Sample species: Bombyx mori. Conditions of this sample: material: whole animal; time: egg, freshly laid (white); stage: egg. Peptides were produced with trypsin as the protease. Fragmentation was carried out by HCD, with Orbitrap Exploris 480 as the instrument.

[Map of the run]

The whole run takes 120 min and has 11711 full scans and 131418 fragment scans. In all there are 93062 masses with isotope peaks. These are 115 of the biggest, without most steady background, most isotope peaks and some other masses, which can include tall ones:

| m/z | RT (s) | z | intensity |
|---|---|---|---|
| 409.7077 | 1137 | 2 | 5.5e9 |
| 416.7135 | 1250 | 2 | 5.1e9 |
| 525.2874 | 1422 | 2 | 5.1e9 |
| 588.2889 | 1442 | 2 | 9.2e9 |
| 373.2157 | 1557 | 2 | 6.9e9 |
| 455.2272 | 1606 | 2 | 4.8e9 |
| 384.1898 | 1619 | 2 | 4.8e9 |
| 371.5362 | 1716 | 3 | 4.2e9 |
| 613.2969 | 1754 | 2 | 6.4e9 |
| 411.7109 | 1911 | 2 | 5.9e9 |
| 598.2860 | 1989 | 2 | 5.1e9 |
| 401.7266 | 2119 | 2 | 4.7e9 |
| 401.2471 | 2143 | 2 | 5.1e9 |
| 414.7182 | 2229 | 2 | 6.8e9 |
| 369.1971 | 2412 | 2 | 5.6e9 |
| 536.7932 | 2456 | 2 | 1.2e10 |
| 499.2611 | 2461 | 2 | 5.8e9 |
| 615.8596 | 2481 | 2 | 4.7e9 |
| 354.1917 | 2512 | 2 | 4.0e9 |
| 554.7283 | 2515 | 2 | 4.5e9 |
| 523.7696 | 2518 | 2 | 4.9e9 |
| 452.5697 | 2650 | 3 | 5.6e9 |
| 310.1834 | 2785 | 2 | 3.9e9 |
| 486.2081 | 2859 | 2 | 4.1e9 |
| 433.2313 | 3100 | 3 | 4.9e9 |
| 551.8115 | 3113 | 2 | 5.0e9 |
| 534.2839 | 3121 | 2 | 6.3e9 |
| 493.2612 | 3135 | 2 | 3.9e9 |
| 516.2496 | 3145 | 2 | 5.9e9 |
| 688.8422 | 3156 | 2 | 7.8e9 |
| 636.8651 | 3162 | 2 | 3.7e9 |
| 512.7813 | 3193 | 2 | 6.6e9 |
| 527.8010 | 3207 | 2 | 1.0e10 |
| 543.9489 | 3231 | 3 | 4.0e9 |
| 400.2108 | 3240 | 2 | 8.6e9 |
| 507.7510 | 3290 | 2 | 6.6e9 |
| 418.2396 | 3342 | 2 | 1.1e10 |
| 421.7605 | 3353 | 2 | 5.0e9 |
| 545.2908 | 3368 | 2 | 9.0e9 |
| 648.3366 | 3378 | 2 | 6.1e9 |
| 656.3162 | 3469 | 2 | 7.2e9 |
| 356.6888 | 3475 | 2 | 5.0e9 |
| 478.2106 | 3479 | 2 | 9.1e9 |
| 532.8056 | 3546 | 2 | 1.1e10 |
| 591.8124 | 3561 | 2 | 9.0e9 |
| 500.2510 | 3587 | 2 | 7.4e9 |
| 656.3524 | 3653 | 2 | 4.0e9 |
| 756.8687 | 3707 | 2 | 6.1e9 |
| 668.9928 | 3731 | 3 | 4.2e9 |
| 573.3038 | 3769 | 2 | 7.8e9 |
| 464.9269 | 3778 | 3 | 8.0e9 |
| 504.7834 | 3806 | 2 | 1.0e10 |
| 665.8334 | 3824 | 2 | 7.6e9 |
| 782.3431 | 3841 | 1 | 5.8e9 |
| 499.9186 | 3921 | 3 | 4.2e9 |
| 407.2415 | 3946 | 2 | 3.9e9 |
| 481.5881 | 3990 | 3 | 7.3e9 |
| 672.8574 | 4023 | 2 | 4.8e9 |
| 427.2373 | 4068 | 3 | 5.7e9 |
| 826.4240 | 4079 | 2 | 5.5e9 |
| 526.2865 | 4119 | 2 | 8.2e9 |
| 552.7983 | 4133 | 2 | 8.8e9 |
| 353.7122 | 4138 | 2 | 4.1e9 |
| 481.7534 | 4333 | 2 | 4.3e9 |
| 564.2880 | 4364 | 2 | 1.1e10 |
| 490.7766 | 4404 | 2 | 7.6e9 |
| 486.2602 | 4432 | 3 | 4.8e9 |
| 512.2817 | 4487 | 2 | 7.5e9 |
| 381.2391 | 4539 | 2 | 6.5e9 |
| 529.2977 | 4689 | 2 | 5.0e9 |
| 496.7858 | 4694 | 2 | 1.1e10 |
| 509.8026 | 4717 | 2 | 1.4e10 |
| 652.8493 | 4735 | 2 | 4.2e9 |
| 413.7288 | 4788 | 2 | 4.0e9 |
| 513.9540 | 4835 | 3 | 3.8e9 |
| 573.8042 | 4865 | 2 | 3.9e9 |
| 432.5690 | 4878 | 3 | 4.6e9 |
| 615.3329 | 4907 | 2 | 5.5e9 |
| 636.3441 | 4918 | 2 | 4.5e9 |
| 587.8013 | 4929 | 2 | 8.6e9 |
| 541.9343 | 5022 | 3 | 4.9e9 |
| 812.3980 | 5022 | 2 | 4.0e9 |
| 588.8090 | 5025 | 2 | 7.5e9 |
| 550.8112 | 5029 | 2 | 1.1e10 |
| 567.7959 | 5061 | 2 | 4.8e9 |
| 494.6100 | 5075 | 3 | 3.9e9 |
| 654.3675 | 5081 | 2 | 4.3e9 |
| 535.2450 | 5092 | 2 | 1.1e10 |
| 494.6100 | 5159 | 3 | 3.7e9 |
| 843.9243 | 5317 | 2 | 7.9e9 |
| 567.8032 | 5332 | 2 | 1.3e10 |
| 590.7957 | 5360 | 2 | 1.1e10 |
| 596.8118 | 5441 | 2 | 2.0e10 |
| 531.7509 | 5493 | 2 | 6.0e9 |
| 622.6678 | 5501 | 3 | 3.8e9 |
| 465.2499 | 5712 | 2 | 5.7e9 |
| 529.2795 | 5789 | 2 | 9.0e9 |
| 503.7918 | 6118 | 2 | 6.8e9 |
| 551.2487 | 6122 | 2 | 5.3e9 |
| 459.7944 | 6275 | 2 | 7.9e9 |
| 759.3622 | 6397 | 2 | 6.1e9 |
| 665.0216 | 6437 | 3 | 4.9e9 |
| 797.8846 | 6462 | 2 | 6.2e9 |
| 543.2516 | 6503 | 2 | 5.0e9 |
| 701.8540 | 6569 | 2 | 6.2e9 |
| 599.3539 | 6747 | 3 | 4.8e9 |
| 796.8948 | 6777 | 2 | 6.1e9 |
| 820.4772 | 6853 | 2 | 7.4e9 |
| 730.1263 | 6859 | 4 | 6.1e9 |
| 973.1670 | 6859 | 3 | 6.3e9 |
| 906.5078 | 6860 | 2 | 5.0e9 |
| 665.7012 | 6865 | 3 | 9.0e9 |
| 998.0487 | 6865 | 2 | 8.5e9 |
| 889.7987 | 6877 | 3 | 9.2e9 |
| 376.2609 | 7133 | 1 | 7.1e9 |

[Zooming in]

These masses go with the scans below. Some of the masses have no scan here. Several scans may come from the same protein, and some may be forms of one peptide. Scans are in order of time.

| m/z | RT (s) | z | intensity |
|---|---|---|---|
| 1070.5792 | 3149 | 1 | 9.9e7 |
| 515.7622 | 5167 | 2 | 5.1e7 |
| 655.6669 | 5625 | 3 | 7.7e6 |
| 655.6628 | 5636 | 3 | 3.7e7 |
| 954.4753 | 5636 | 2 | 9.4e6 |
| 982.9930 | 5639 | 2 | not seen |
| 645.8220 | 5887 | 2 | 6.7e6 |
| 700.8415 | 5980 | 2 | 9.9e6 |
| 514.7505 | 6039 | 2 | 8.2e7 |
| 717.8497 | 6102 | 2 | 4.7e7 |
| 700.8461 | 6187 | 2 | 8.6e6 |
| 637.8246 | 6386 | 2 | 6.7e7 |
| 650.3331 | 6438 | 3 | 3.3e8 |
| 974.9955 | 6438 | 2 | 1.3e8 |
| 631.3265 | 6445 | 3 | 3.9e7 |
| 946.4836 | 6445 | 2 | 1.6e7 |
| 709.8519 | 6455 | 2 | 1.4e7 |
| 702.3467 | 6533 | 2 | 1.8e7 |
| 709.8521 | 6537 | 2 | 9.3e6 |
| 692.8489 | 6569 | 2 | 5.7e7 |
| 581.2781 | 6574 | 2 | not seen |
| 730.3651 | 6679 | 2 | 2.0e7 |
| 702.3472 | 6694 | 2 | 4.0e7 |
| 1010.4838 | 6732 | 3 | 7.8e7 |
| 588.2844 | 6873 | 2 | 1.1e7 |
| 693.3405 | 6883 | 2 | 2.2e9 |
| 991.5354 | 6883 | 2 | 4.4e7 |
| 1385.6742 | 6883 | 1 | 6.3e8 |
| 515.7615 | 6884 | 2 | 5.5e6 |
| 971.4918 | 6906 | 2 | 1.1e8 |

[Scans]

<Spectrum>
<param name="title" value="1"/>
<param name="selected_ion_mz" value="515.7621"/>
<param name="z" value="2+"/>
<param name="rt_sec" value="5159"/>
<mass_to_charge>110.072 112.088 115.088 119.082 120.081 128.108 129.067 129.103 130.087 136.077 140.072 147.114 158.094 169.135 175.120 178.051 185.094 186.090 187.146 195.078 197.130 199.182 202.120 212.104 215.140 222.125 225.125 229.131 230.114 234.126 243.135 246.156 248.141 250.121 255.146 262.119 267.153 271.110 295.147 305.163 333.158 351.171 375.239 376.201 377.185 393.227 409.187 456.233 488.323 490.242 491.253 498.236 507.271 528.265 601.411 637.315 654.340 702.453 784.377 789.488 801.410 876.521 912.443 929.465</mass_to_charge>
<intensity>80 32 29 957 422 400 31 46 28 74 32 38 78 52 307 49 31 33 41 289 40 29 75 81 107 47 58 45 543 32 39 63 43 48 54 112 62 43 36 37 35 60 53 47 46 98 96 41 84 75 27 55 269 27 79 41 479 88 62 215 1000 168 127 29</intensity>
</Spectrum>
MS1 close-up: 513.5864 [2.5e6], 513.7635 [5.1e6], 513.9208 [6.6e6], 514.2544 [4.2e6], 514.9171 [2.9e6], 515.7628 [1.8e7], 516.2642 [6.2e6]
Peak identities:
175.120,y1+
246.156,y2+
393.227,y3+
507.271,y4+
654.340,y5+
801.410,y6+
929.465,y7+
230.114,b2+
377.185,b3+
158.094,y1-NH3+
229.131,y2-NH3+
376.201,y3-NH3+
490.242,y4-NH3+
637.315,y5-NH3+
784.377,y6-NH3+
912.443,y7-NH3+
212.104,b2-H2O+
202.120,a2+
234.126,FN-CO internal
262.119,FN internal
267.153,FF-CO internal
295.147,FF internal
333.158,NFA internal
409.187,FFN internal
112.088,immonium R-NH3
120.081,immonium F
Plausible peptides:
1. TQFFNFAR, 99%

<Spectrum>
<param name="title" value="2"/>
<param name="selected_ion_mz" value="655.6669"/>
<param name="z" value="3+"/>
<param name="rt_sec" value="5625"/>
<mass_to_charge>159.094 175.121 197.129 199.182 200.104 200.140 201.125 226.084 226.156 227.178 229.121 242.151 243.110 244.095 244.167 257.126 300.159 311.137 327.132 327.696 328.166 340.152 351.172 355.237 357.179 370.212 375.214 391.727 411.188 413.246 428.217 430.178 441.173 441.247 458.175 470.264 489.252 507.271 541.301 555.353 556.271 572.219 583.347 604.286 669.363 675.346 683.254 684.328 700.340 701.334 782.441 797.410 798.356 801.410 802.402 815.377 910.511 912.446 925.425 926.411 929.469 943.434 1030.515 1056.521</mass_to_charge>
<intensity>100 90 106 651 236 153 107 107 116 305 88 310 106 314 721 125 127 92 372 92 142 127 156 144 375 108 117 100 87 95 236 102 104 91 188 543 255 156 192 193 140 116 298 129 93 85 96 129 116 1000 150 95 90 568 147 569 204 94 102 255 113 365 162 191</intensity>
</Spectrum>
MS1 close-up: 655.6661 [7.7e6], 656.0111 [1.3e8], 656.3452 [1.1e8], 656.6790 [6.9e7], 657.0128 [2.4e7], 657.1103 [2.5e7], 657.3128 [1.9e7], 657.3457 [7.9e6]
Compared with scan 1, the neutral mass is about 934.47 Da heavier. Recurring here: that scan's y1+, y4+, y6+ and y7+.
Peak identities:
175.121,y1+
507.271,y4+
801.410,y6+
929.469,y7+
1030.515,y8+
802.402,y12++
675.346,b5+
375.214,y3-H2O+
912.446,y7-NH3+
701.334,y11-NH3++
243.110,b2-H2O+
Plausible peptides:
1. YPTK(cam)QIM(ox)TQFFNFAR, 55%
2. (cam)-YPTKQIM(ox)TQFFNFAR, 20%

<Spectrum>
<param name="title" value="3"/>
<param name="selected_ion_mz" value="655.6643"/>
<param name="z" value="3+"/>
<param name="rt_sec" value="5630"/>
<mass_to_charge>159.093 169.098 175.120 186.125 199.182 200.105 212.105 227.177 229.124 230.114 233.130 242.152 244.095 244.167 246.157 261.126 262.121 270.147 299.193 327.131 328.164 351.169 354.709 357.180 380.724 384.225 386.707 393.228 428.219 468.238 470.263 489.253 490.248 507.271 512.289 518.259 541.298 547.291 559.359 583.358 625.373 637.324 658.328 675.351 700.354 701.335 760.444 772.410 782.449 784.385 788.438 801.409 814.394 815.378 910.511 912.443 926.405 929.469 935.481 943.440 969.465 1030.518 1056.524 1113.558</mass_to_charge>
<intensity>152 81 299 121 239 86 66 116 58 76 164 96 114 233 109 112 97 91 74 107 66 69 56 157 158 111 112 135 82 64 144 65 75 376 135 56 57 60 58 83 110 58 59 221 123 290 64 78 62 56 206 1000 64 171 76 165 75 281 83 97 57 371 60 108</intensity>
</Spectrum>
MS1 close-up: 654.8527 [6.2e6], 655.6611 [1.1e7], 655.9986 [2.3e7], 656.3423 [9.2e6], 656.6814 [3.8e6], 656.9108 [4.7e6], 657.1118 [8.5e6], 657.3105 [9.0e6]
Against scan 1, this peptide measures about 934.46 Da heavier. Shared peaks include scan 1's y1+, y2+, y3+, y4+, y6+ and y7+.
Peak identities:
175.120,y1+
246.157,y2+
393.228,y3+
507.271,y4+
801.409,y6+
929.469,y7+
1030.518,y8+
261.126,b2+
547.291,b4+
675.351,b5+
788.438,b6+
468.238,b7++
490.248,y4-NH3+
784.385,y6-NH3+
912.443,y7-NH3+
1113.558,y9-CH4SO+
701.335,y11-NH3++
658.328,b5-NH3+
233.130,a2+
760.444,a6+
212.105,TQ-H2O internal
230.114,TQ internal
242.152,QI internal
262.121,FN internal
384.225,PTK(cam) internal
512.289,PTK(cam)Q internal
625.373,PTK(cam)QI internal
772.410,PTK(cam)QIM(ox) internal
Plausible peptides:
1. YPTK(cam)QIM(ox)TQFFNFAR, 60%
2. (cam)-YPTKQIM(ox)TQFFNFAR, 10%

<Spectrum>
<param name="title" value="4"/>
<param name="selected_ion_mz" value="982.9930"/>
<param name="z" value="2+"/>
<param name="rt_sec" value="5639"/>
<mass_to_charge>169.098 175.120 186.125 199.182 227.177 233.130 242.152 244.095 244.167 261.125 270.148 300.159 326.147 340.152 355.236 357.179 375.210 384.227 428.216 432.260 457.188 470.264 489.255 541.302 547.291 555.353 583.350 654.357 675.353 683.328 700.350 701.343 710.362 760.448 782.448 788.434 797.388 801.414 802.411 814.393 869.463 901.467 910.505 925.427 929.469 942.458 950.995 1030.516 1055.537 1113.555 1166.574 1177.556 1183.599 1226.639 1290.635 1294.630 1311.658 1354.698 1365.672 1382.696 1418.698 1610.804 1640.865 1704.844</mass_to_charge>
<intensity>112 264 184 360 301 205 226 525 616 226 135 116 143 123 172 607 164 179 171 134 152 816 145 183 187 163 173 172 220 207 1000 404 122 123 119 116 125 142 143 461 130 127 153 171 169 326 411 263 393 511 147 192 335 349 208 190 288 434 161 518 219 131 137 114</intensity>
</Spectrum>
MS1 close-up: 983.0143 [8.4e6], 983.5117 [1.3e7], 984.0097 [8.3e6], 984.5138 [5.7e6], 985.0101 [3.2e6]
Relative to scan 1, this peptide measures about 934.46 Da heavier. Recurring here: that scan's y1+, y6+ and y7+. Moved by the same mass: that scan's b3+ to 1311.658 (b10+ here).
Peak identities:
175.120,y1+
801.414,y6+
929.469,y7+
1030.516,y8+
1177.556,y9+
1290.635,y10+
1418.698,y11+
802.411,y12++
901.467,y14++
261.125,b2+
547.291,b4+
675.353,b5+
788.434,b6+
1311.658,b10+
1113.555,y9-CH4SO+
1226.639,y10-CH4SO+
1354.698,y11-CH4SO+
701.343,y11-NH3++
1640.865,y13-CH4SO+
869.463,y14-CH4SO++
1294.630,b10-NH3+
233.130,a2+
950.995,precursor-CH4SO++
384.227,PTK(cam) internal
Plausible peptides:
1. YPTK(cam)QIM(ox)TQFFNFAR, 90%

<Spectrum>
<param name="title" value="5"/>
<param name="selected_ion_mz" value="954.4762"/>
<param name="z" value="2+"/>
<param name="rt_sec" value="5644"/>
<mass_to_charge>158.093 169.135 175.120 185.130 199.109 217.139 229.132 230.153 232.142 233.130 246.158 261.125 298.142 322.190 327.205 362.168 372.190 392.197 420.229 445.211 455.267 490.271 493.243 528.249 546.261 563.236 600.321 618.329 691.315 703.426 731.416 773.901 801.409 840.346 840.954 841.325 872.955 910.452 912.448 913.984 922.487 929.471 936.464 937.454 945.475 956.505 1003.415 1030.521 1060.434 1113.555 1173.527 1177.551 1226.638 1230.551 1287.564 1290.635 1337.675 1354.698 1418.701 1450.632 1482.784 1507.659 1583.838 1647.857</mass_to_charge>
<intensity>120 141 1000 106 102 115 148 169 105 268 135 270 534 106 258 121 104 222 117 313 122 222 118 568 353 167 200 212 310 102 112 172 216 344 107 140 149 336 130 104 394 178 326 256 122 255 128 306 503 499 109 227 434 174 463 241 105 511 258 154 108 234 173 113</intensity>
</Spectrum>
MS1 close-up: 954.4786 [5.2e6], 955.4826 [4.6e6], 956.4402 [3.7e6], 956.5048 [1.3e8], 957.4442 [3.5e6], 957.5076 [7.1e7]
Against scan 4, this peptide measures about 57.03 Da lighter. The peaks in common include scan 4's b2+, y1+, y6+, y7+, y8+, y9+, y10+ and y11+. Shifted by that mass, divided by the ion's charge: that scan's b5+ to 618.329, b6+ to 731.416, y12++ to 773.901, y14++ to 872.955.
Peak identities:
175.120,y1+
246.158,y2+
801.409,y6+
929.471,y7+
1030.521,y8+
1177.551,y9+
1290.635,y10+
1418.701,y11+
773.901,y12++
1647.857,y13+
872.955,y14++
261.125,b2+
490.271,b4+
618.329,b5+
731.416,b6+
158.093,y1-NH3+
229.132,y2-NH3+
912.448,y7-NH3+
1113.555,y9-CH4SO+
1226.638,y10-CH4SO+
1354.698,y11-CH4SO+
1583.838,y13-CH4SO+
840.954,y14-CH4SO++
600.321,b5-H2O+
233.130,a2+
922.487,precursor-CH4SO++
945.475,precursor-H2O++
327.205,PTK internal
455.267,PTKQ internal
Plausible peptides:
1. YPTKQIM(ox)TQFFNFAR, 90%

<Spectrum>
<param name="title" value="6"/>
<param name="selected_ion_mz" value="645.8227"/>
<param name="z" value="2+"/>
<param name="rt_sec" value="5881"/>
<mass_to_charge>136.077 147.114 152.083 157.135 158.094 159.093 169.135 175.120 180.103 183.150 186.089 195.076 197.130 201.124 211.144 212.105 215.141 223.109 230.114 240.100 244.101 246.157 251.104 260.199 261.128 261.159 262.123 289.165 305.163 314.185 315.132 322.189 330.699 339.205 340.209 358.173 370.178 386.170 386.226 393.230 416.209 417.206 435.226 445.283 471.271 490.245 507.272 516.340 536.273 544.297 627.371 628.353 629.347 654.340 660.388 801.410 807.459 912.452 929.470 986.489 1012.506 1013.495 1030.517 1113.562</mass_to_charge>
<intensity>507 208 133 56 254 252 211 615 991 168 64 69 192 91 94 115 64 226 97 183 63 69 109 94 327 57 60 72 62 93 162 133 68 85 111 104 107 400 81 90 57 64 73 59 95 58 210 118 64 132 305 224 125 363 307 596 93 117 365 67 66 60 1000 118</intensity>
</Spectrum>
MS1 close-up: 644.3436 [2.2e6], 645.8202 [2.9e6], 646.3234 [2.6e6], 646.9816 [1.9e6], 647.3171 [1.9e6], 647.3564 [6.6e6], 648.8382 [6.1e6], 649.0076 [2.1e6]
Compared with scan 5, this peptide measures about 617.31 Da lighter. Recurring here: scan 5's y1+, y2+, y6+, y7+ and y8+.
Peak identities:
175.120,y1+
246.157,y2+
393.230,y3+
507.272,y4+
654.340,y5+
801.410,y6+
929.470,y7+
1030.517,y8+
261.128,b2+
158.094,y1-NH3+
490.245,y4-NH3+
1012.506,y8-H2O+
1013.495,y8-NH3+
1113.562,y9-CH4SO+
197.130,b2-CH4SO+
Plausible peptides:
1. IM(ox)TQFFNFAR, 99%

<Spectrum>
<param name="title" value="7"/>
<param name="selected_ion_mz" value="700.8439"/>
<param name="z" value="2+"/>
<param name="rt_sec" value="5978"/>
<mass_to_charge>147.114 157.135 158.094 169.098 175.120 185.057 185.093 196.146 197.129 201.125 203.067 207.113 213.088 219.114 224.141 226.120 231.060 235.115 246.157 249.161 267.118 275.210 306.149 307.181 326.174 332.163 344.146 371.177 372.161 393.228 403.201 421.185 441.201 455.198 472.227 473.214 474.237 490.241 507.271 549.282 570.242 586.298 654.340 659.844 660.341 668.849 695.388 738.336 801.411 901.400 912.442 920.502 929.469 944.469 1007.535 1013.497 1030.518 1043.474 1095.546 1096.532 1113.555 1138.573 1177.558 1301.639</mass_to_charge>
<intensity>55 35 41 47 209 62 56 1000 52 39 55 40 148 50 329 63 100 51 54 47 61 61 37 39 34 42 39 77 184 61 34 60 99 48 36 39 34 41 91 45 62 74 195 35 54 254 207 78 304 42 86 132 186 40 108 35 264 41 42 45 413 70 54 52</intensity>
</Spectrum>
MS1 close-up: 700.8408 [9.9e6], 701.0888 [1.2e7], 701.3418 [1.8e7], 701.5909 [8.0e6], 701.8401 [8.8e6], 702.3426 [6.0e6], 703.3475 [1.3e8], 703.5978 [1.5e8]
Peak identities: nothing assigned
Plausible peptides: unidentified

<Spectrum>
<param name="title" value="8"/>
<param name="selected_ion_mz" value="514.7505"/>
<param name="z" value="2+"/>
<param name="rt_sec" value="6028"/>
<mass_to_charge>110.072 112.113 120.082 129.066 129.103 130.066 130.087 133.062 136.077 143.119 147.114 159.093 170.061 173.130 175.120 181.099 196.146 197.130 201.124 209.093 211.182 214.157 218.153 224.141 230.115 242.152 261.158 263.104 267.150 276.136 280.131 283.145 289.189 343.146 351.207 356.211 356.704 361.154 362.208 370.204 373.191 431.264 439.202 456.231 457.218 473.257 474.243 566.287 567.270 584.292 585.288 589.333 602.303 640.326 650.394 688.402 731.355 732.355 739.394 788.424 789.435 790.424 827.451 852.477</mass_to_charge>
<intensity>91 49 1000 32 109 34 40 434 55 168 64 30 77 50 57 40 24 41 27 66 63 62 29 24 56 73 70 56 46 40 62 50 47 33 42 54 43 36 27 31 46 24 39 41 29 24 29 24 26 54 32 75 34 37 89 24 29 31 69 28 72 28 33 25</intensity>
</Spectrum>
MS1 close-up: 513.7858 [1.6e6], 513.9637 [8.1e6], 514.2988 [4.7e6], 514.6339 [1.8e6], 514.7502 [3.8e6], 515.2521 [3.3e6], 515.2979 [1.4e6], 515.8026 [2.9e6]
Peak identities:
133.062,y1+
280.131,y2+
242.152,b2+
373.191,b3+
474.243,b4+
602.303,b5+
263.104,y2-NH3+
224.141,b2-H2O+
456.231,b4-H2O+
457.218,b4-NH3+
584.292,b5-H2O+
731.355,b6-H2O+
214.157,a2+
230.115,TQ internal
276.136,QF internal
343.146,MTQ-H2O internal
361.154,MTQ internal
120.082,immonium F
Plausible peptides:
1. QIMTQFFN, 99%

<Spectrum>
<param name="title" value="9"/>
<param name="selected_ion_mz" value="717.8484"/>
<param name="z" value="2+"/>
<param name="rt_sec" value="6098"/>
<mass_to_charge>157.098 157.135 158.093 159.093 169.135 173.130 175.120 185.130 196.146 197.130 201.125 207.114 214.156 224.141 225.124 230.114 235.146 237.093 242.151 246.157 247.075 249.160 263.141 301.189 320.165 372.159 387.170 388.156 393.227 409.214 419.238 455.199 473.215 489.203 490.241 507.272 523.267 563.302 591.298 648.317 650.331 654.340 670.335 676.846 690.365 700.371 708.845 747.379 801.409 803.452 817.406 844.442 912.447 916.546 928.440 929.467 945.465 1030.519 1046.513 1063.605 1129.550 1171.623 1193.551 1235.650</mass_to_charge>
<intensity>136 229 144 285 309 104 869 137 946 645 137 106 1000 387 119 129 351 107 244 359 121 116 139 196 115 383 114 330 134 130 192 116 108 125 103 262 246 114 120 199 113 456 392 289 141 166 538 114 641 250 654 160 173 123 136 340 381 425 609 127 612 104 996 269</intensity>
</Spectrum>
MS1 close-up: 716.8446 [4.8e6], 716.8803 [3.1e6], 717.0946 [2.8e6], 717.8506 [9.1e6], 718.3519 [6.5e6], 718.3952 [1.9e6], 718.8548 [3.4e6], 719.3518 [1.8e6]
Relative to scan 1, this peptide measures about 404.17 Da heavier. Shared peaks include scan 1's y1+, y2+, y3+, y4+, y5+, y6+ and y7+.
Peak identities:
175.120,y1+
246.157,y2+
393.227,y3+
507.272,y4+
654.340,y5+
801.409,y6+
929.467,y7+
1030.519,y8+
1193.551,y9+
242.151,b2+
158.093,y1-NH3+
490.241,y4-NH3+
912.447,y7-NH3+
224.141,b2-H2O+
225.124,b2-NH3+
387.170,b3-H2O+
388.156,b3-NH3+
489.203,b4-NH3+
214.156,a2+
708.845,precursor-H2O++
230.114,TQ internal
Plausible peptides:
1. QIM(diox)TQFFNFAR, 90%

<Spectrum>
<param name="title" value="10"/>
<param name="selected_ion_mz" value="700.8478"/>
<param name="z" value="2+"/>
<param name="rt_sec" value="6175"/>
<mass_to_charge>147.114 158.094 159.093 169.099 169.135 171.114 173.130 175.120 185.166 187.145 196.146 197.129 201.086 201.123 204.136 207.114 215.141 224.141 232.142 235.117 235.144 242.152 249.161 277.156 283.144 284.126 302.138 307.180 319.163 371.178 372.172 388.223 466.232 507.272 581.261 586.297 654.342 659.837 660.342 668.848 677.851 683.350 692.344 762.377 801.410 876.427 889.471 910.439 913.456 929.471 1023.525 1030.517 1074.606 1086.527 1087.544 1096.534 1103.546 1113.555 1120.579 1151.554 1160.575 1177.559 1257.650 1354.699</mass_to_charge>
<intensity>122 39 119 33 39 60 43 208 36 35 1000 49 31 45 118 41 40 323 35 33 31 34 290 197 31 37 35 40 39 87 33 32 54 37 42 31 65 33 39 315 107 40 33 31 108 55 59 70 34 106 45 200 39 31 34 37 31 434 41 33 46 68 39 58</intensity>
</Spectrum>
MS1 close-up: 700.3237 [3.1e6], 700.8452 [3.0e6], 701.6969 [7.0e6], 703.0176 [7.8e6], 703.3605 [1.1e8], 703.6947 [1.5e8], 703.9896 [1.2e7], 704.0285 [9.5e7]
Peak identities: nothing assigned
Plausible peptides: none found

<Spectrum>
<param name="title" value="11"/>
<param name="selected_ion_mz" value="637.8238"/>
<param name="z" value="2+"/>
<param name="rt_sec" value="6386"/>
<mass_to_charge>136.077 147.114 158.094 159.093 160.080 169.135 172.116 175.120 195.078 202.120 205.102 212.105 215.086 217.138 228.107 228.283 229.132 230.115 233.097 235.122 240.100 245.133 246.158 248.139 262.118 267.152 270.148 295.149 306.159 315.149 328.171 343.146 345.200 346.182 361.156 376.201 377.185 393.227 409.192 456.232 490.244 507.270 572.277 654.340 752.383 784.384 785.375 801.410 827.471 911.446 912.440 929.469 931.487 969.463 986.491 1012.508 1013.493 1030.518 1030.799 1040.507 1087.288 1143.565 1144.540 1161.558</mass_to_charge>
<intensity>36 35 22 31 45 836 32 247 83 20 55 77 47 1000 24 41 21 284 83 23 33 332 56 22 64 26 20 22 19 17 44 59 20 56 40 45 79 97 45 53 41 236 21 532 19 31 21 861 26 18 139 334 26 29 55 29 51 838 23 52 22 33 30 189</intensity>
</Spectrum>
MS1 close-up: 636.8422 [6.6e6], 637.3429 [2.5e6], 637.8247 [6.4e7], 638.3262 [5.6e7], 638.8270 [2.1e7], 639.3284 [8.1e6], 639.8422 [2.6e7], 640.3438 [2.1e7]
Compared with scan 6, the neutral mass is about 16.00 Da lighter. Shared peaks include scan 6's y1+, y2+, y3+, y4+, y5+, y6+, y7+ and y8+. Shifted by that mass: scan 6's b2+ to 245.133.
Peak identities:
175.120,y1+
246.158,y2+
393.227,y3+
507.270,y4+
654.340,y5+
801.410,y6+
929.469,y7+
1030.518,y8+
1161.558,y9+
245.133,b2+
346.182,b3+
158.094,y1-NH3+
229.132,y2-NH3+
376.201,y3-NH3+
490.244,y4-NH3+
784.384,y6-NH3+
912.440,y7-NH3+
1012.508,y8-H2O+
1013.493,y8-NH3+
1144.540,y9-NH3+
572.277,y9-H2O++
328.171,b3-H2O+
456.232,b4-H2O+
217.138,a2+
202.120,TQ-CO internal
205.102,MT-CO internal
212.105,TQ-H2O internal
215.086,MT-H2O internal
230.115,TQ internal
233.097,MT internal
262.118,FN internal
267.152,FF-CO internal
295.149,FF internal
343.146,MTQ-H2O internal
361.156,MTQ internal
377.185,TQF internal
409.192,FFN internal
Plausible peptides:
1. IMTQFFNFAR, 99%

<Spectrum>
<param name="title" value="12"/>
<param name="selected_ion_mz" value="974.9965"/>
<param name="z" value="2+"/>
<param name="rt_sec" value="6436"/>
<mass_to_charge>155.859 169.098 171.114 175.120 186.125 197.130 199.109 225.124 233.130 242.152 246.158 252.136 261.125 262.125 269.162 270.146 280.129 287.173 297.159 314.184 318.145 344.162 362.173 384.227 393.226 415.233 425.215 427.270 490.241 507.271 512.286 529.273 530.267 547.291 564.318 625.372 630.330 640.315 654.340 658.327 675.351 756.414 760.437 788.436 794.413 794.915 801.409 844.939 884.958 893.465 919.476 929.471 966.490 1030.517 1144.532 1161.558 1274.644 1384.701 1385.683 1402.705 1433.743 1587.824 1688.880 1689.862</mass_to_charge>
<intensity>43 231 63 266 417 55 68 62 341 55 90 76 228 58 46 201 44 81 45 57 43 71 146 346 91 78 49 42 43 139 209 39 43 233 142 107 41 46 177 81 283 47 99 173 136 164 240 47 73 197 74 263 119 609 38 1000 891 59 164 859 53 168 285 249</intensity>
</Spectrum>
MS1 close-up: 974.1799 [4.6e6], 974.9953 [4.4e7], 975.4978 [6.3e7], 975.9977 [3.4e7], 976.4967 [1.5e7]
Against scan 4, the neutral mass is about 15.99 Da lighter. Shared peaks include that scan's b2+, b4+, b5+, b6+, y1+, y6+, y7+ and y8+. Moved by the same mass, divided by the ion's charge: that scan's y9+ to 1161.558, y10+ to 1274.644, y11+ to 1402.705, y12++ to 794.413, y14++ to 893.465.
Peak identities:
175.120,y1+
246.158,y2+
393.226,y3+
507.271,y4+
654.340,y5+
801.409,y6+
929.471,y7+
1030.517,y8+
1161.558,y9+
1274.644,y10+
1402.705,y11+
1587.824,y12+
794.413,y12++
1688.880,y13+
844.939,y13++
893.465,y14++
261.125,b2+
362.173,b3+
547.291,b4+
675.351,b5+
788.436,b6+
919.476,b7+
490.241,y4-NH3+
1144.532,y9-NH3+
1384.701,y11-H2O+
1385.683,y11-NH3+
884.958,y14-NH3++
344.162,b3-H2O+
530.267,b4-NH3+
658.327,b5-NH3+
233.130,a2+
760.437,a6+
966.490,precursor-NH3++
171.114,PT-CO internal
199.109,PT internal
242.152,QI internal
269.162,TK(cam)-H2O internal
287.173,TK(cam) internal
314.184,K(cam)Q internal
384.227,PTK(cam) internal
415.233,TK(cam)Q internal
427.270,K(cam)QI internal
512.286,PTK(cam)Q internal
625.372,PTK(cam)QI internal
756.414,PTK(cam)QIM internal
794.915,y12++ isotope
Plausible peptides:
1. YPTK(cam)QIMTQFFNFAR, 90%

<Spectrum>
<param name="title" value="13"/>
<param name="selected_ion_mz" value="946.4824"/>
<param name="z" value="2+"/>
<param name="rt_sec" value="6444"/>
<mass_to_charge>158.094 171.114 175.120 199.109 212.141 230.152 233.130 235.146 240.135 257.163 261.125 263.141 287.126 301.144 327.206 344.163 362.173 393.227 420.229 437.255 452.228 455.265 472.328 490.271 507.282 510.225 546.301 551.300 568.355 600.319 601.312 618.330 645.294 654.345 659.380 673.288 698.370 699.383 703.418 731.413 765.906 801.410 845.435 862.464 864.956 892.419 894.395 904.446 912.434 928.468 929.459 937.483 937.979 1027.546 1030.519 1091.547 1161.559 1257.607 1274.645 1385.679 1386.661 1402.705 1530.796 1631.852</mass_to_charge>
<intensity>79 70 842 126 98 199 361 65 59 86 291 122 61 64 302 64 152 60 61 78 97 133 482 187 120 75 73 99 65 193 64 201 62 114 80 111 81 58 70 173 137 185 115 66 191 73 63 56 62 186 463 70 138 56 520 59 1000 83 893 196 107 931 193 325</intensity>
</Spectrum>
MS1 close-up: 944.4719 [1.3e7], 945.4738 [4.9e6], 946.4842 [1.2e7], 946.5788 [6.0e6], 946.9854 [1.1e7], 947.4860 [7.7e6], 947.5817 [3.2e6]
Relative to scan 12, the neutral mass is about 57.03 Da lighter. Recurring here: that scan's y1+, y3+, y5+, y6+, y8+, y9+, y10+ and y11+. Moved by the same mass: scan 12's b4+ to 490.271, b5+ to 618.330, b6+ to 731.413, b7+ to 862.464, y12+ to 1530.796.
Peak identities:
175.120,y1+
393.227,y3+
654.345,y5+
801.410,y6+
1030.519,y8+
1161.559,y9+
1274.645,y10+
1402.705,y11+
1530.796,y12+
765.906,y12++
1631.852,y13+
864.956,y14++
261.125,b2+
362.173,b3+
490.271,b4+
618.330,b5+
731.413,b6+
862.464,b7+
158.094,y1-NH3+
1257.607,y10-NH3+
344.163,b3-H2O+
600.319,b5-H2O+
845.435,b7-NH3+
233.130,a2+
703.418,a6+
937.483,precursor-H2O++
937.979,precursor-NH3++
171.114,PT-CO internal
199.109,PT internal
212.141,TK-H2O internal
230.152,TK internal
257.163,KQ internal
327.206,PTK internal
455.265,PTKQ internal
Plausible peptides:
1. YPTKQIMTQFFNFAR, 99%

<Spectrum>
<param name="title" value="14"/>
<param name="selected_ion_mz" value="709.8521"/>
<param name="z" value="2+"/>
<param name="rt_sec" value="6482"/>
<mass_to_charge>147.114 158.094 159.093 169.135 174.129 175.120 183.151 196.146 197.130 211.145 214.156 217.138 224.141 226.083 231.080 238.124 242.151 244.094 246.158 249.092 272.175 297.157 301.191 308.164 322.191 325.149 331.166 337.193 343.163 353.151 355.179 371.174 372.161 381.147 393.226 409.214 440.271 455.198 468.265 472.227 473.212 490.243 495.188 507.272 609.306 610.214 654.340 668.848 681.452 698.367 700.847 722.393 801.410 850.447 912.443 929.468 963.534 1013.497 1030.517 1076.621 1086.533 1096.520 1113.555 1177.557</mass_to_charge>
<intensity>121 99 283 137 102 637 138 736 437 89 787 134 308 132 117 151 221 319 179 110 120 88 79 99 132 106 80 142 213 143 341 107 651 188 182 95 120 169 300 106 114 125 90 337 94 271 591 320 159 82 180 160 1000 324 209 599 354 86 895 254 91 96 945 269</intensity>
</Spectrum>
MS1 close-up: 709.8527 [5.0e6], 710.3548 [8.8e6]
Relative to scan 6, the neutral mass is about 128.06 Da heavier. Recurring here: scan 6's y1+, y2+, y3+, y4+, y5+, y6+, y7+ and y8+.
Peak identities:
175.120,y1+
246.158,y2+
393.226,y3+
507.272,y4+
654.340,y5+
801.410,y6+
929.468,y7+
1030.517,y8+
1177.557,y9+
242.151,b2+
912.443,b7+
158.094,y1-NH3+
1013.497,y8-NH3+
1113.555,y9-CH4SO+
224.141,b2-H2O+
371.174,b3-H2O+
372.161,b3-NH3+
472.227,b4-H2O+
473.212,b4-NH3+
214.156,a2+
700.847,precursor-H2O++
231.080,M(ox)T-H2O internal
249.092,M(ox)T internal
Plausible peptides:
1. QIM(ox)TQFFNFAR, 99%

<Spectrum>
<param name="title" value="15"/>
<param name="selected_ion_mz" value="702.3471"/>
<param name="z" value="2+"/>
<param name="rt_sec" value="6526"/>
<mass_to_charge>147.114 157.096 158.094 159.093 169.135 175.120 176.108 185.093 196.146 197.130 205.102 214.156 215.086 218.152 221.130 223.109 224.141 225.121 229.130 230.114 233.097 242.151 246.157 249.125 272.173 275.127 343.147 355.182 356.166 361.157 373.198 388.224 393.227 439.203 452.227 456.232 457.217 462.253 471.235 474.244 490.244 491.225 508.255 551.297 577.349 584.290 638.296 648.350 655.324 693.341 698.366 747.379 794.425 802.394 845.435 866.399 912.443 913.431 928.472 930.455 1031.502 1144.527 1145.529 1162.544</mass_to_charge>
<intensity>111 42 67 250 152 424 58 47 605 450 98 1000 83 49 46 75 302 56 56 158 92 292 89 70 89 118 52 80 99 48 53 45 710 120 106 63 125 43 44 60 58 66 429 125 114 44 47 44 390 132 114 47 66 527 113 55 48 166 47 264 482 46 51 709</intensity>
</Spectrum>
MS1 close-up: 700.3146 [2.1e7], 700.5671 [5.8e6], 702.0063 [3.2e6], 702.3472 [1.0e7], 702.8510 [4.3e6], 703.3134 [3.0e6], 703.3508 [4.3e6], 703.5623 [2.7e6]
Relative to scan 14, the neutral mass is about 15.01 Da lighter. Recurring here: that scan's b2+, y1+, y2+ and y3+. Moved by the same mass: that scan's y9+ to 1162.544.
Peak identities:
175.120,y1+
246.157,y2+
393.227,y3+
508.255,y4+
655.324,y5+
802.394,y6+
930.455,y7+
1031.502,y8+
1162.544,y9+
242.151,b2+
474.244,b4+
158.094,y1-NH3+
229.130,y2-NH3+
490.244,y4-H2O+
491.225,y4-NH3+
638.296,y5-NH3+
913.431,y7-NH3+
1144.527,y9-H2O+
224.141,b2-H2O+
355.182,b3-H2O+
356.166,b3-NH3+
456.232,b4-H2O+
457.217,b4-NH3+
584.290,b5-H2O+
214.156,a2+
693.341,precursor-H2O++
205.102,MT-CO internal
215.086,MT-H2O internal
230.114,TQ internal
233.097,MT internal
343.147,MTQ-H2O internal
361.157,MTQ internal
1145.529,y9-H2O+ isotope
Plausible peptides:
1. QIMTQFFN(deam)FAR, 99%

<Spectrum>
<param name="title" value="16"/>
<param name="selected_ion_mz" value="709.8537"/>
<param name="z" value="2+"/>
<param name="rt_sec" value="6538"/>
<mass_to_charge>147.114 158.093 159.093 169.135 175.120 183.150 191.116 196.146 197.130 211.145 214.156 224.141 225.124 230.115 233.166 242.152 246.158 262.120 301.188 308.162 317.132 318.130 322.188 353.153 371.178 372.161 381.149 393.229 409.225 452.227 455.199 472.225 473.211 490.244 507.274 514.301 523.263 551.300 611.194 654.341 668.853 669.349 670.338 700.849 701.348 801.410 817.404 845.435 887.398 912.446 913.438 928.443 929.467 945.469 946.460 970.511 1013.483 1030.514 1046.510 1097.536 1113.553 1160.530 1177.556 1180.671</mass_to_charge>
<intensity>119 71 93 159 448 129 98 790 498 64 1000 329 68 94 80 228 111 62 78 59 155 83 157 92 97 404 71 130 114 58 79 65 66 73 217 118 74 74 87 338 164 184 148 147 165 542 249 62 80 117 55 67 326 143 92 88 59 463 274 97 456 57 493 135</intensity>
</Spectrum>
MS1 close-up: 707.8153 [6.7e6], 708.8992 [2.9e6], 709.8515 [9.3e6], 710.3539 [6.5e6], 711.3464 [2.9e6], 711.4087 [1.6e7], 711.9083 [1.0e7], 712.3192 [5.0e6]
The same precursor as scan 14. The peaks in common include scan 14's y2+, y3+, y4+, y5+, y6+, y7+, y8+ and y9+.
Peak identities:
175.120,y1+
246.158,y2+
393.229,y3+
507.274,y4+
654.341,y5+
801.410,y6+
929.467,y7+
1030.514,y8+
1177.556,y9+
242.152,b2+
158.093,y1-NH3+
490.244,y4-NH3+
1013.483,y8-NH3+
1113.553,y9-CH4SO+
1160.530,y9-NH3+
224.141,b2-H2O+
225.124,b2-NH3+
371.178,b3-H2O+
372.161,b3-NH3+
472.225,b4-H2O+
473.211,b4-NH3+
214.156,a2+
700.849,precursor-H2O++
230.115,TQ internal
262.120,FN internal
701.348,precursor-H2O++ isotope
Plausible peptides:
1. QIM(ox)TQFFNFAR, 99%

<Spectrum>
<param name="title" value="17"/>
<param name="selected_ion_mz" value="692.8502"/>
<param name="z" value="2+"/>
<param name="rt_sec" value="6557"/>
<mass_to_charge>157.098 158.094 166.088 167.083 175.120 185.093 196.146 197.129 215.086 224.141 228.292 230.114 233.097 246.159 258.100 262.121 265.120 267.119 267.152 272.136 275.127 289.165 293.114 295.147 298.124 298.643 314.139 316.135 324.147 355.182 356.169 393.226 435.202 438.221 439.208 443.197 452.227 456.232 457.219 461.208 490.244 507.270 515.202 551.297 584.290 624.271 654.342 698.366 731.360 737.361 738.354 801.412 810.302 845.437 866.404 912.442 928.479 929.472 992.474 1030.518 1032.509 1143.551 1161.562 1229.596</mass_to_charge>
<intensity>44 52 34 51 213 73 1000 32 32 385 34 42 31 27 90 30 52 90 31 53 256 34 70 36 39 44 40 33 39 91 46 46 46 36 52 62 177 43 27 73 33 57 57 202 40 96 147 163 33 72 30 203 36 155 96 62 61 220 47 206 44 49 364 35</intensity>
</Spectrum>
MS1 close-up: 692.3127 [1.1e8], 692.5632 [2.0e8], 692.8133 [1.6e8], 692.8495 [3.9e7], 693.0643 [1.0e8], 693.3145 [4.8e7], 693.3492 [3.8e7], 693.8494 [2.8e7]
Peak identities: nothing assigned
Plausible peptides: unidentified

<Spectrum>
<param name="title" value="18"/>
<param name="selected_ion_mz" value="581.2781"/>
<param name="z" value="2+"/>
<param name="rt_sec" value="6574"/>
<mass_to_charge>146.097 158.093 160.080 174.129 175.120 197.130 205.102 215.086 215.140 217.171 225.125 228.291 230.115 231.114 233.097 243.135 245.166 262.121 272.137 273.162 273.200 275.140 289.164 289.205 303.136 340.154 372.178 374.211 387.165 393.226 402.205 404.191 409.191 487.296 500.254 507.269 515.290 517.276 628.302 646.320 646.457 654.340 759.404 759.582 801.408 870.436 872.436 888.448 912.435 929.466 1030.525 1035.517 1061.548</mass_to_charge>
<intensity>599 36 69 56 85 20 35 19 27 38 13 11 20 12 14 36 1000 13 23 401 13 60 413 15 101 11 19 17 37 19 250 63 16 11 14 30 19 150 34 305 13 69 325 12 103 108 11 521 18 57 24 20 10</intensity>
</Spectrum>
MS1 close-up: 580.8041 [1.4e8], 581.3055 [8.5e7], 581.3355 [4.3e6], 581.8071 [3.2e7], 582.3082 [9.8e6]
Relative to scan 11, the neutral mass is about 113.09 Da lighter. The peaks in common include that scan's y1+, y3+, y4+, y5+, y6+, y7+ and y8+. Moved by the same mass: that scan's b3+ to 233.097 (b2+ here).
Peak identities:
175.120,y1+
393.226,y3+
507.269,y4+
654.340,y5+
801.408,y6+
929.466,y7+
1030.525,y8+
233.097,b2+
158.093,y1-NH3+
912.435,y7-NH3+
215.086,b2-H2O+
205.102,a2+
Plausible peptides:
1. MTQFFNFAR, 90%

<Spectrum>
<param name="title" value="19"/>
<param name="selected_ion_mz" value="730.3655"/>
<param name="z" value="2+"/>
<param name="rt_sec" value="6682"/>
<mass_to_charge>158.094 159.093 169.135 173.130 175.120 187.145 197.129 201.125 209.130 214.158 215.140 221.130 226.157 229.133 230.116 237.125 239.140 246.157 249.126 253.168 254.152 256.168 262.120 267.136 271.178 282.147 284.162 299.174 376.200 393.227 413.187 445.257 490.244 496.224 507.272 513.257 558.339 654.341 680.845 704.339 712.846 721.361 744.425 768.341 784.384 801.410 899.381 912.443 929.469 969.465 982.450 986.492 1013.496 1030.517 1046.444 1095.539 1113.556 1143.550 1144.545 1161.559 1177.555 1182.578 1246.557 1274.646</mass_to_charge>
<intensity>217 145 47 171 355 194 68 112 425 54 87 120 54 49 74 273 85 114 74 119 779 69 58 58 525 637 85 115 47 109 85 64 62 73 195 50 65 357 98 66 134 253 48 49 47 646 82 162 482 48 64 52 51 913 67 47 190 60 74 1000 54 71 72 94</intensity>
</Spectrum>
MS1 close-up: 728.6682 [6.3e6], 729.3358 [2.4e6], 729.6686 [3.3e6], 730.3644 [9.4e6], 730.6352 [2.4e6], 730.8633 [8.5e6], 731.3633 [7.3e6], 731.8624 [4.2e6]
Against scan 9, this peptide measures about 25.03 Da heavier. The peaks in common include scan 9's y1+, y2+, y3+, y4+, y5+, y6+, y7+ and y8+.
Peak identities:
175.120,y1+
246.157,y2+
393.227,y3+
507.272,y4+
654.341,y5+
801.410,y6+
929.469,y7+
1030.517,y8+
1161.559,y9+
1274.646,y10+
299.174,b2+
229.133,y2-NH3+
376.200,y3-NH3+
490.244,y4-NH3+
784.384,y6-NH3+
912.443,y7-NH3+
1013.496,y8-NH3+
1143.550,y9-H2O+
282.147,b2-NH3+
413.187,b3-NH3+
513.257,b4-H2O+
158.094,a1+
271.178,a2+
721.361,precursor-H2O++
230.116,TQ internal
262.120,FN internal
1144.545,y9-H2O+ isotope
Plausible peptides:
1. (cam)-QIMTQFFNFAR, 85%

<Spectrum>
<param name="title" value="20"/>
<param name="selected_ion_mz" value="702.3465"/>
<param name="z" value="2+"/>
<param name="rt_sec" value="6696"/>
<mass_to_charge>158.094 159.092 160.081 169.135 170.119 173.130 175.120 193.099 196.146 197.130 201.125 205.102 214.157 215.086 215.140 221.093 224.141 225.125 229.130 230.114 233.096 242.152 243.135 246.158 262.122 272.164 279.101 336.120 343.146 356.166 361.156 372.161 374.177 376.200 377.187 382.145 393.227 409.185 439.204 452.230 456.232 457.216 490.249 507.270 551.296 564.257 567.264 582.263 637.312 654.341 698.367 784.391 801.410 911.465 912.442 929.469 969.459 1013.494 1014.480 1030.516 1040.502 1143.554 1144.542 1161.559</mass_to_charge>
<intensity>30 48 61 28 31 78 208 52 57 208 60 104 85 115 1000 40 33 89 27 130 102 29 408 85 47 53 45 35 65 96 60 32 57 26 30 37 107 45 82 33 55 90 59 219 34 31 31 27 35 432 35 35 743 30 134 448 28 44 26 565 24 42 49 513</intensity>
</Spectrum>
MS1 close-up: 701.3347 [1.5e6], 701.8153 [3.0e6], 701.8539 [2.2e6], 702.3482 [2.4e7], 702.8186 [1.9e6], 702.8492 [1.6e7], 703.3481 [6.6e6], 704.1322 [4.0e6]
The same precursor as scan 15, but 3 min later. A modification may sit on another residue here, which would move the fragments between the two sites. The peaks in common include scan 15's y1+, y2+ and y3+.
Peak identities:
175.120,y1+
246.158,y2+
393.227,y3+
507.270,y4+
654.341,y5+
801.410,y6+
929.469,y7+
1030.516,y8+
1161.559,y9+
243.135,b2+
374.177,b3+
158.094,y1-NH3+
229.130,y2-NH3+
376.200,y3-NH3+
490.249,y4-NH3+
637.312,y5-NH3+
912.442,y7-NH3+
1013.494,y8-NH3+
1143.554,y9-H2O+
1144.542,y9-NH3+
225.125,b2-H2O+
356.166,b3-H2O+
457.216,b4-H2O+
215.140,a2+
205.102,MT-CO internal
215.086,MT-H2O internal
230.114,TQ internal
233.096,MT internal
262.122,FN internal
343.146,MTQ-H2O internal
361.156,MTQ internal
377.187,TQF internal
Plausible peptides:
1. Q(deam)IMTQFFNFAR, 99%

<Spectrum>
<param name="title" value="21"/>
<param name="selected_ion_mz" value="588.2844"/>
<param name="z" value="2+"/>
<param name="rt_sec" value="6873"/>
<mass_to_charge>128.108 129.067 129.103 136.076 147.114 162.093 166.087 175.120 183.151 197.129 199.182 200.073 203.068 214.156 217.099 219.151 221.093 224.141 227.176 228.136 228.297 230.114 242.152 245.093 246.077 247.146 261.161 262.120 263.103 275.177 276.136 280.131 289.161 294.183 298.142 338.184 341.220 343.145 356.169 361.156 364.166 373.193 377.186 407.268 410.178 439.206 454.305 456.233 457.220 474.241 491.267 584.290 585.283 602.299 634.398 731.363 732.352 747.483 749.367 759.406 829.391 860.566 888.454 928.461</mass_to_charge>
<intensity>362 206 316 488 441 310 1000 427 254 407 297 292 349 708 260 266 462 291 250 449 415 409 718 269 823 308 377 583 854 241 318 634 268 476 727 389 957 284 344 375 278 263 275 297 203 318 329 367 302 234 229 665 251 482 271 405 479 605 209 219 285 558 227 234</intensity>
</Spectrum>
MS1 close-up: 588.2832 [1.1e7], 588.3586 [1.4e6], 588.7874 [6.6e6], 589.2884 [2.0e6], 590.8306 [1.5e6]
Relative to scan 8, this peptide measures about 147.07 Da heavier. Recurring here: scan 8's b2+, b3+, b4+ and b5+. Shifted by that mass: that scan's y1+ to 280.131 (y2+ here).
Peak identities:
166.087,y1+
280.131,y2+
242.152,b2+
373.193,b3+
474.241,b4+
602.299,b5+
749.367,b6+
262.120,y2-H2O+
263.103,y2-NH3+
410.178,y3-NH3+
224.141,b2-H2O+
356.169,b3-NH3+
456.233,b4-H2O+
584.290,b5-H2O+
731.363,b6-H2O+
214.156,a2+
343.145,MTQ-H2O internal
361.156,MTQ internal
377.186,TQF internal
Plausible peptides:
1. QIMTQFFNF, 99%

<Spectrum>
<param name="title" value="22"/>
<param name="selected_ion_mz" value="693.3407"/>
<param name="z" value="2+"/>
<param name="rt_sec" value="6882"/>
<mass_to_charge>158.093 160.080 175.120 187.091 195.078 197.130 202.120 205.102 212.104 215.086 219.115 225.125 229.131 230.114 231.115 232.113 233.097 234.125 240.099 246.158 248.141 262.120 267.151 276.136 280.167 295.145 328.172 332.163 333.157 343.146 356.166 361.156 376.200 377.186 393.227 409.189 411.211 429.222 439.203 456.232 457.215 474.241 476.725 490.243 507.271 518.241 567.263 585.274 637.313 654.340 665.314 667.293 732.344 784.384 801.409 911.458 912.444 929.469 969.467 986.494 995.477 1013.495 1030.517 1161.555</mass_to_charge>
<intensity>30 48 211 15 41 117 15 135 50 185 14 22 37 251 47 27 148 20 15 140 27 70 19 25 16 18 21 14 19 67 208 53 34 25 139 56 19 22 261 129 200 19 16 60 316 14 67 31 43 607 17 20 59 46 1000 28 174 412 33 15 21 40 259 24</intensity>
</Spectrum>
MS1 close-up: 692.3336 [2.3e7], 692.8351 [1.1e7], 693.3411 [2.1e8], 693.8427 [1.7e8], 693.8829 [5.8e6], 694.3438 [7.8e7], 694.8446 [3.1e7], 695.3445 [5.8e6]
Compared with scan 19, the neutral mass is about 74.05 Da lighter. Shared peaks include that scan's y2+, y3+, y4+, y5+, y6+, y7+, y8+ and y9+. Shifted by that mass: scan 19's b2+ to 225.125.
Peak identities:
175.120,y1+
246.158,y2+
393.227,y3+
507.271,y4+
654.340,y5+
801.409,y6+
929.469,y7+
1030.517,y8+
1161.555,y9+
225.125,b2+
356.166,b3+
457.215,b4+
585.274,b5+
732.344,b6+
158.093,y1-NH3+
229.131,y2-NH3+
376.200,y3-NH3+
490.243,y4-NH3+
637.313,y5-NH3+
784.384,y6-NH3+
912.444,y7-NH3+
1013.495,y8-NH3+
439.203,b4-H2O+
567.263,b5-H2O+
197.130,a2+
328.172,a3+
429.222,a4+
202.120,TQ-CO internal
205.102,MT-CO internal
212.104,TQ-H2O internal
215.086,MT-H2O internal
219.115,FA internal
230.114,TQ internal
233.097,MT internal
234.125,FN-CO internal
248.141,QF-CO internal
262.120,FN internal
267.151,FF-CO internal
276.136,QF internal
295.145,FF internal
333.157,NFA internal
343.146,MTQ-H2O internal
361.156,MTQ internal
377.186,TQF internal
409.189,FFN internal
474.241,IMTQ internal
231.115,TQ internal isotope
Plausible peptides:
1. (pyro)-QIMTQFFNFAR, 99%

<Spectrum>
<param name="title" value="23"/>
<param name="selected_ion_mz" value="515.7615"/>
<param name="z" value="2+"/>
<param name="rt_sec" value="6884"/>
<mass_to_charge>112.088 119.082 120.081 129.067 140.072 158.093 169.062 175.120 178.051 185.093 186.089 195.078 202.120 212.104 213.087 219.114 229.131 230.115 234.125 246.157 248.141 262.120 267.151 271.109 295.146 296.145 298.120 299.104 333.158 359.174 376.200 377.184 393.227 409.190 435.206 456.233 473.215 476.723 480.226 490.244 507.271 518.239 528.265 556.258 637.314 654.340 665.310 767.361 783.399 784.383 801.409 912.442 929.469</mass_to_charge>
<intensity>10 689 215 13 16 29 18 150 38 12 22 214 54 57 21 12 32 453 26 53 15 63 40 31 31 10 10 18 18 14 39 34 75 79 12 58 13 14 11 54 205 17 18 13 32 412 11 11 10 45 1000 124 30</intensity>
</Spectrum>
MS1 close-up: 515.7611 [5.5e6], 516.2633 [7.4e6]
Same precursor as scan 1, but 29 min later. The peaks in common include scan 1's b3+, y1+, y2+, y3+, y4+, y5+, y6+ and y7+.
Peak identities:
175.120,y1+
246.157,y2+
393.227,y3+
507.271,y4+
654.340,y5+
801.409,y6+
929.469,y7+
230.115,b2+
377.184,b3+
158.093,y1-NH3+
229.131,y2-NH3+
376.200,y3-NH3+
490.244,y4-NH3+
637.314,y5-NH3+
784.383,y6-NH3+
912.442,y7-NH3+
212.104,b2-H2O+
213.087,b2-NH3+
359.174,b3-H2O+
767.361,b6-H2O+
202.120,a2+
219.114,FA internal
234.125,FN-CO internal
262.120,FN internal
267.151,FF-CO internal
295.146,FF internal
333.158,NFA internal
409.190,FFN internal
480.226,FNFA internal
556.258,FFNF internal
112.088,immonium R-NH3
120.081,immonium F
Plausible peptides:
1. TQFFNFAR, 99%

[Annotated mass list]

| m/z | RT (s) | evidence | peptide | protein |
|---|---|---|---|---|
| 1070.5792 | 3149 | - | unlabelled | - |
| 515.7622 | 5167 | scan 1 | TQFFNFAR | VG |
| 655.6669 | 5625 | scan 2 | YPTK(cam)QIM(ox)TQFFNFAR (uncertain) | VG, if the peptide is right |
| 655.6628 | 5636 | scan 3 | YPTK(cam)QIM(ox)TQFFNFAR (uncertain) | VG, if the peptide is right |
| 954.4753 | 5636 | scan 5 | YPTKQIM(ox)TQFFNFAR | VG |
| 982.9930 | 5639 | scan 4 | YPTK(cam)QIM(ox)TQFFNFAR | VG |
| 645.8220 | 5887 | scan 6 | IM(ox)TQFFNFAR | VG |
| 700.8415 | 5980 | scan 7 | unlabelled | - |
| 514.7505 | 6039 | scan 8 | QIMTQFFN | VG |
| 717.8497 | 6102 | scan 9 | QIM(diox)TQFFNFAR | VG |
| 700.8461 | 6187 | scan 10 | unlabelled | - |
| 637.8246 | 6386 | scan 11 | IMTQFFNFAR | VG |
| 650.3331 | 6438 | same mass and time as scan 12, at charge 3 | YPTK(cam)QIMTQFFNFAR | VG |
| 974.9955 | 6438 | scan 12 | YPTK(cam)QIMTQFFNFAR | VG |
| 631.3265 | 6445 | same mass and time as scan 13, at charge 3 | YPTKQIMTQFFNFAR | VG |
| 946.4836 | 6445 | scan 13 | YPTKQIMTQFFNFAR | VG |
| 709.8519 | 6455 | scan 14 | QIM(ox)TQFFNFAR | VG |
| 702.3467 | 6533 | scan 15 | QIMTQFFN(deam)FAR | VG |
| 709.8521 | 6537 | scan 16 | QIM(ox)TQFFNFAR | VG |
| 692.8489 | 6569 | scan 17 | unlabelled | - |
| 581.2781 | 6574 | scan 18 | MTQFFNFAR | VG |
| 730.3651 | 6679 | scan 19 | (cam)-QIMTQFFNFAR | VG |
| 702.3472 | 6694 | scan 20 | Q(deam)IMTQFFNFAR | VG |
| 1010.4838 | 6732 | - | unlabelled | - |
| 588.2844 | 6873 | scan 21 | QIMTQFFNF | VG |
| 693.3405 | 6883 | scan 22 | (pyro)-QIMTQFFNFAR | VG |
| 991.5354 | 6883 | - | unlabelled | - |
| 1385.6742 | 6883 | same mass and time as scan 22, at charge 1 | (pyro)-QIMTQFFNFAR | VG |
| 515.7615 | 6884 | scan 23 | TQFFNFAR | VG |
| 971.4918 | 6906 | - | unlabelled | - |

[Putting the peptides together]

- Scans 1, 4, 5, 6, 8, 9, 11, 12, 13, 14, 15, 16, 18, 19, 20, 21, 22 and 23: 7 peptides of Vitellogenin (VG, Q27309). These scans cover residues 544-558 of its 1782 residues. Scans 2 and 3 may belong here too.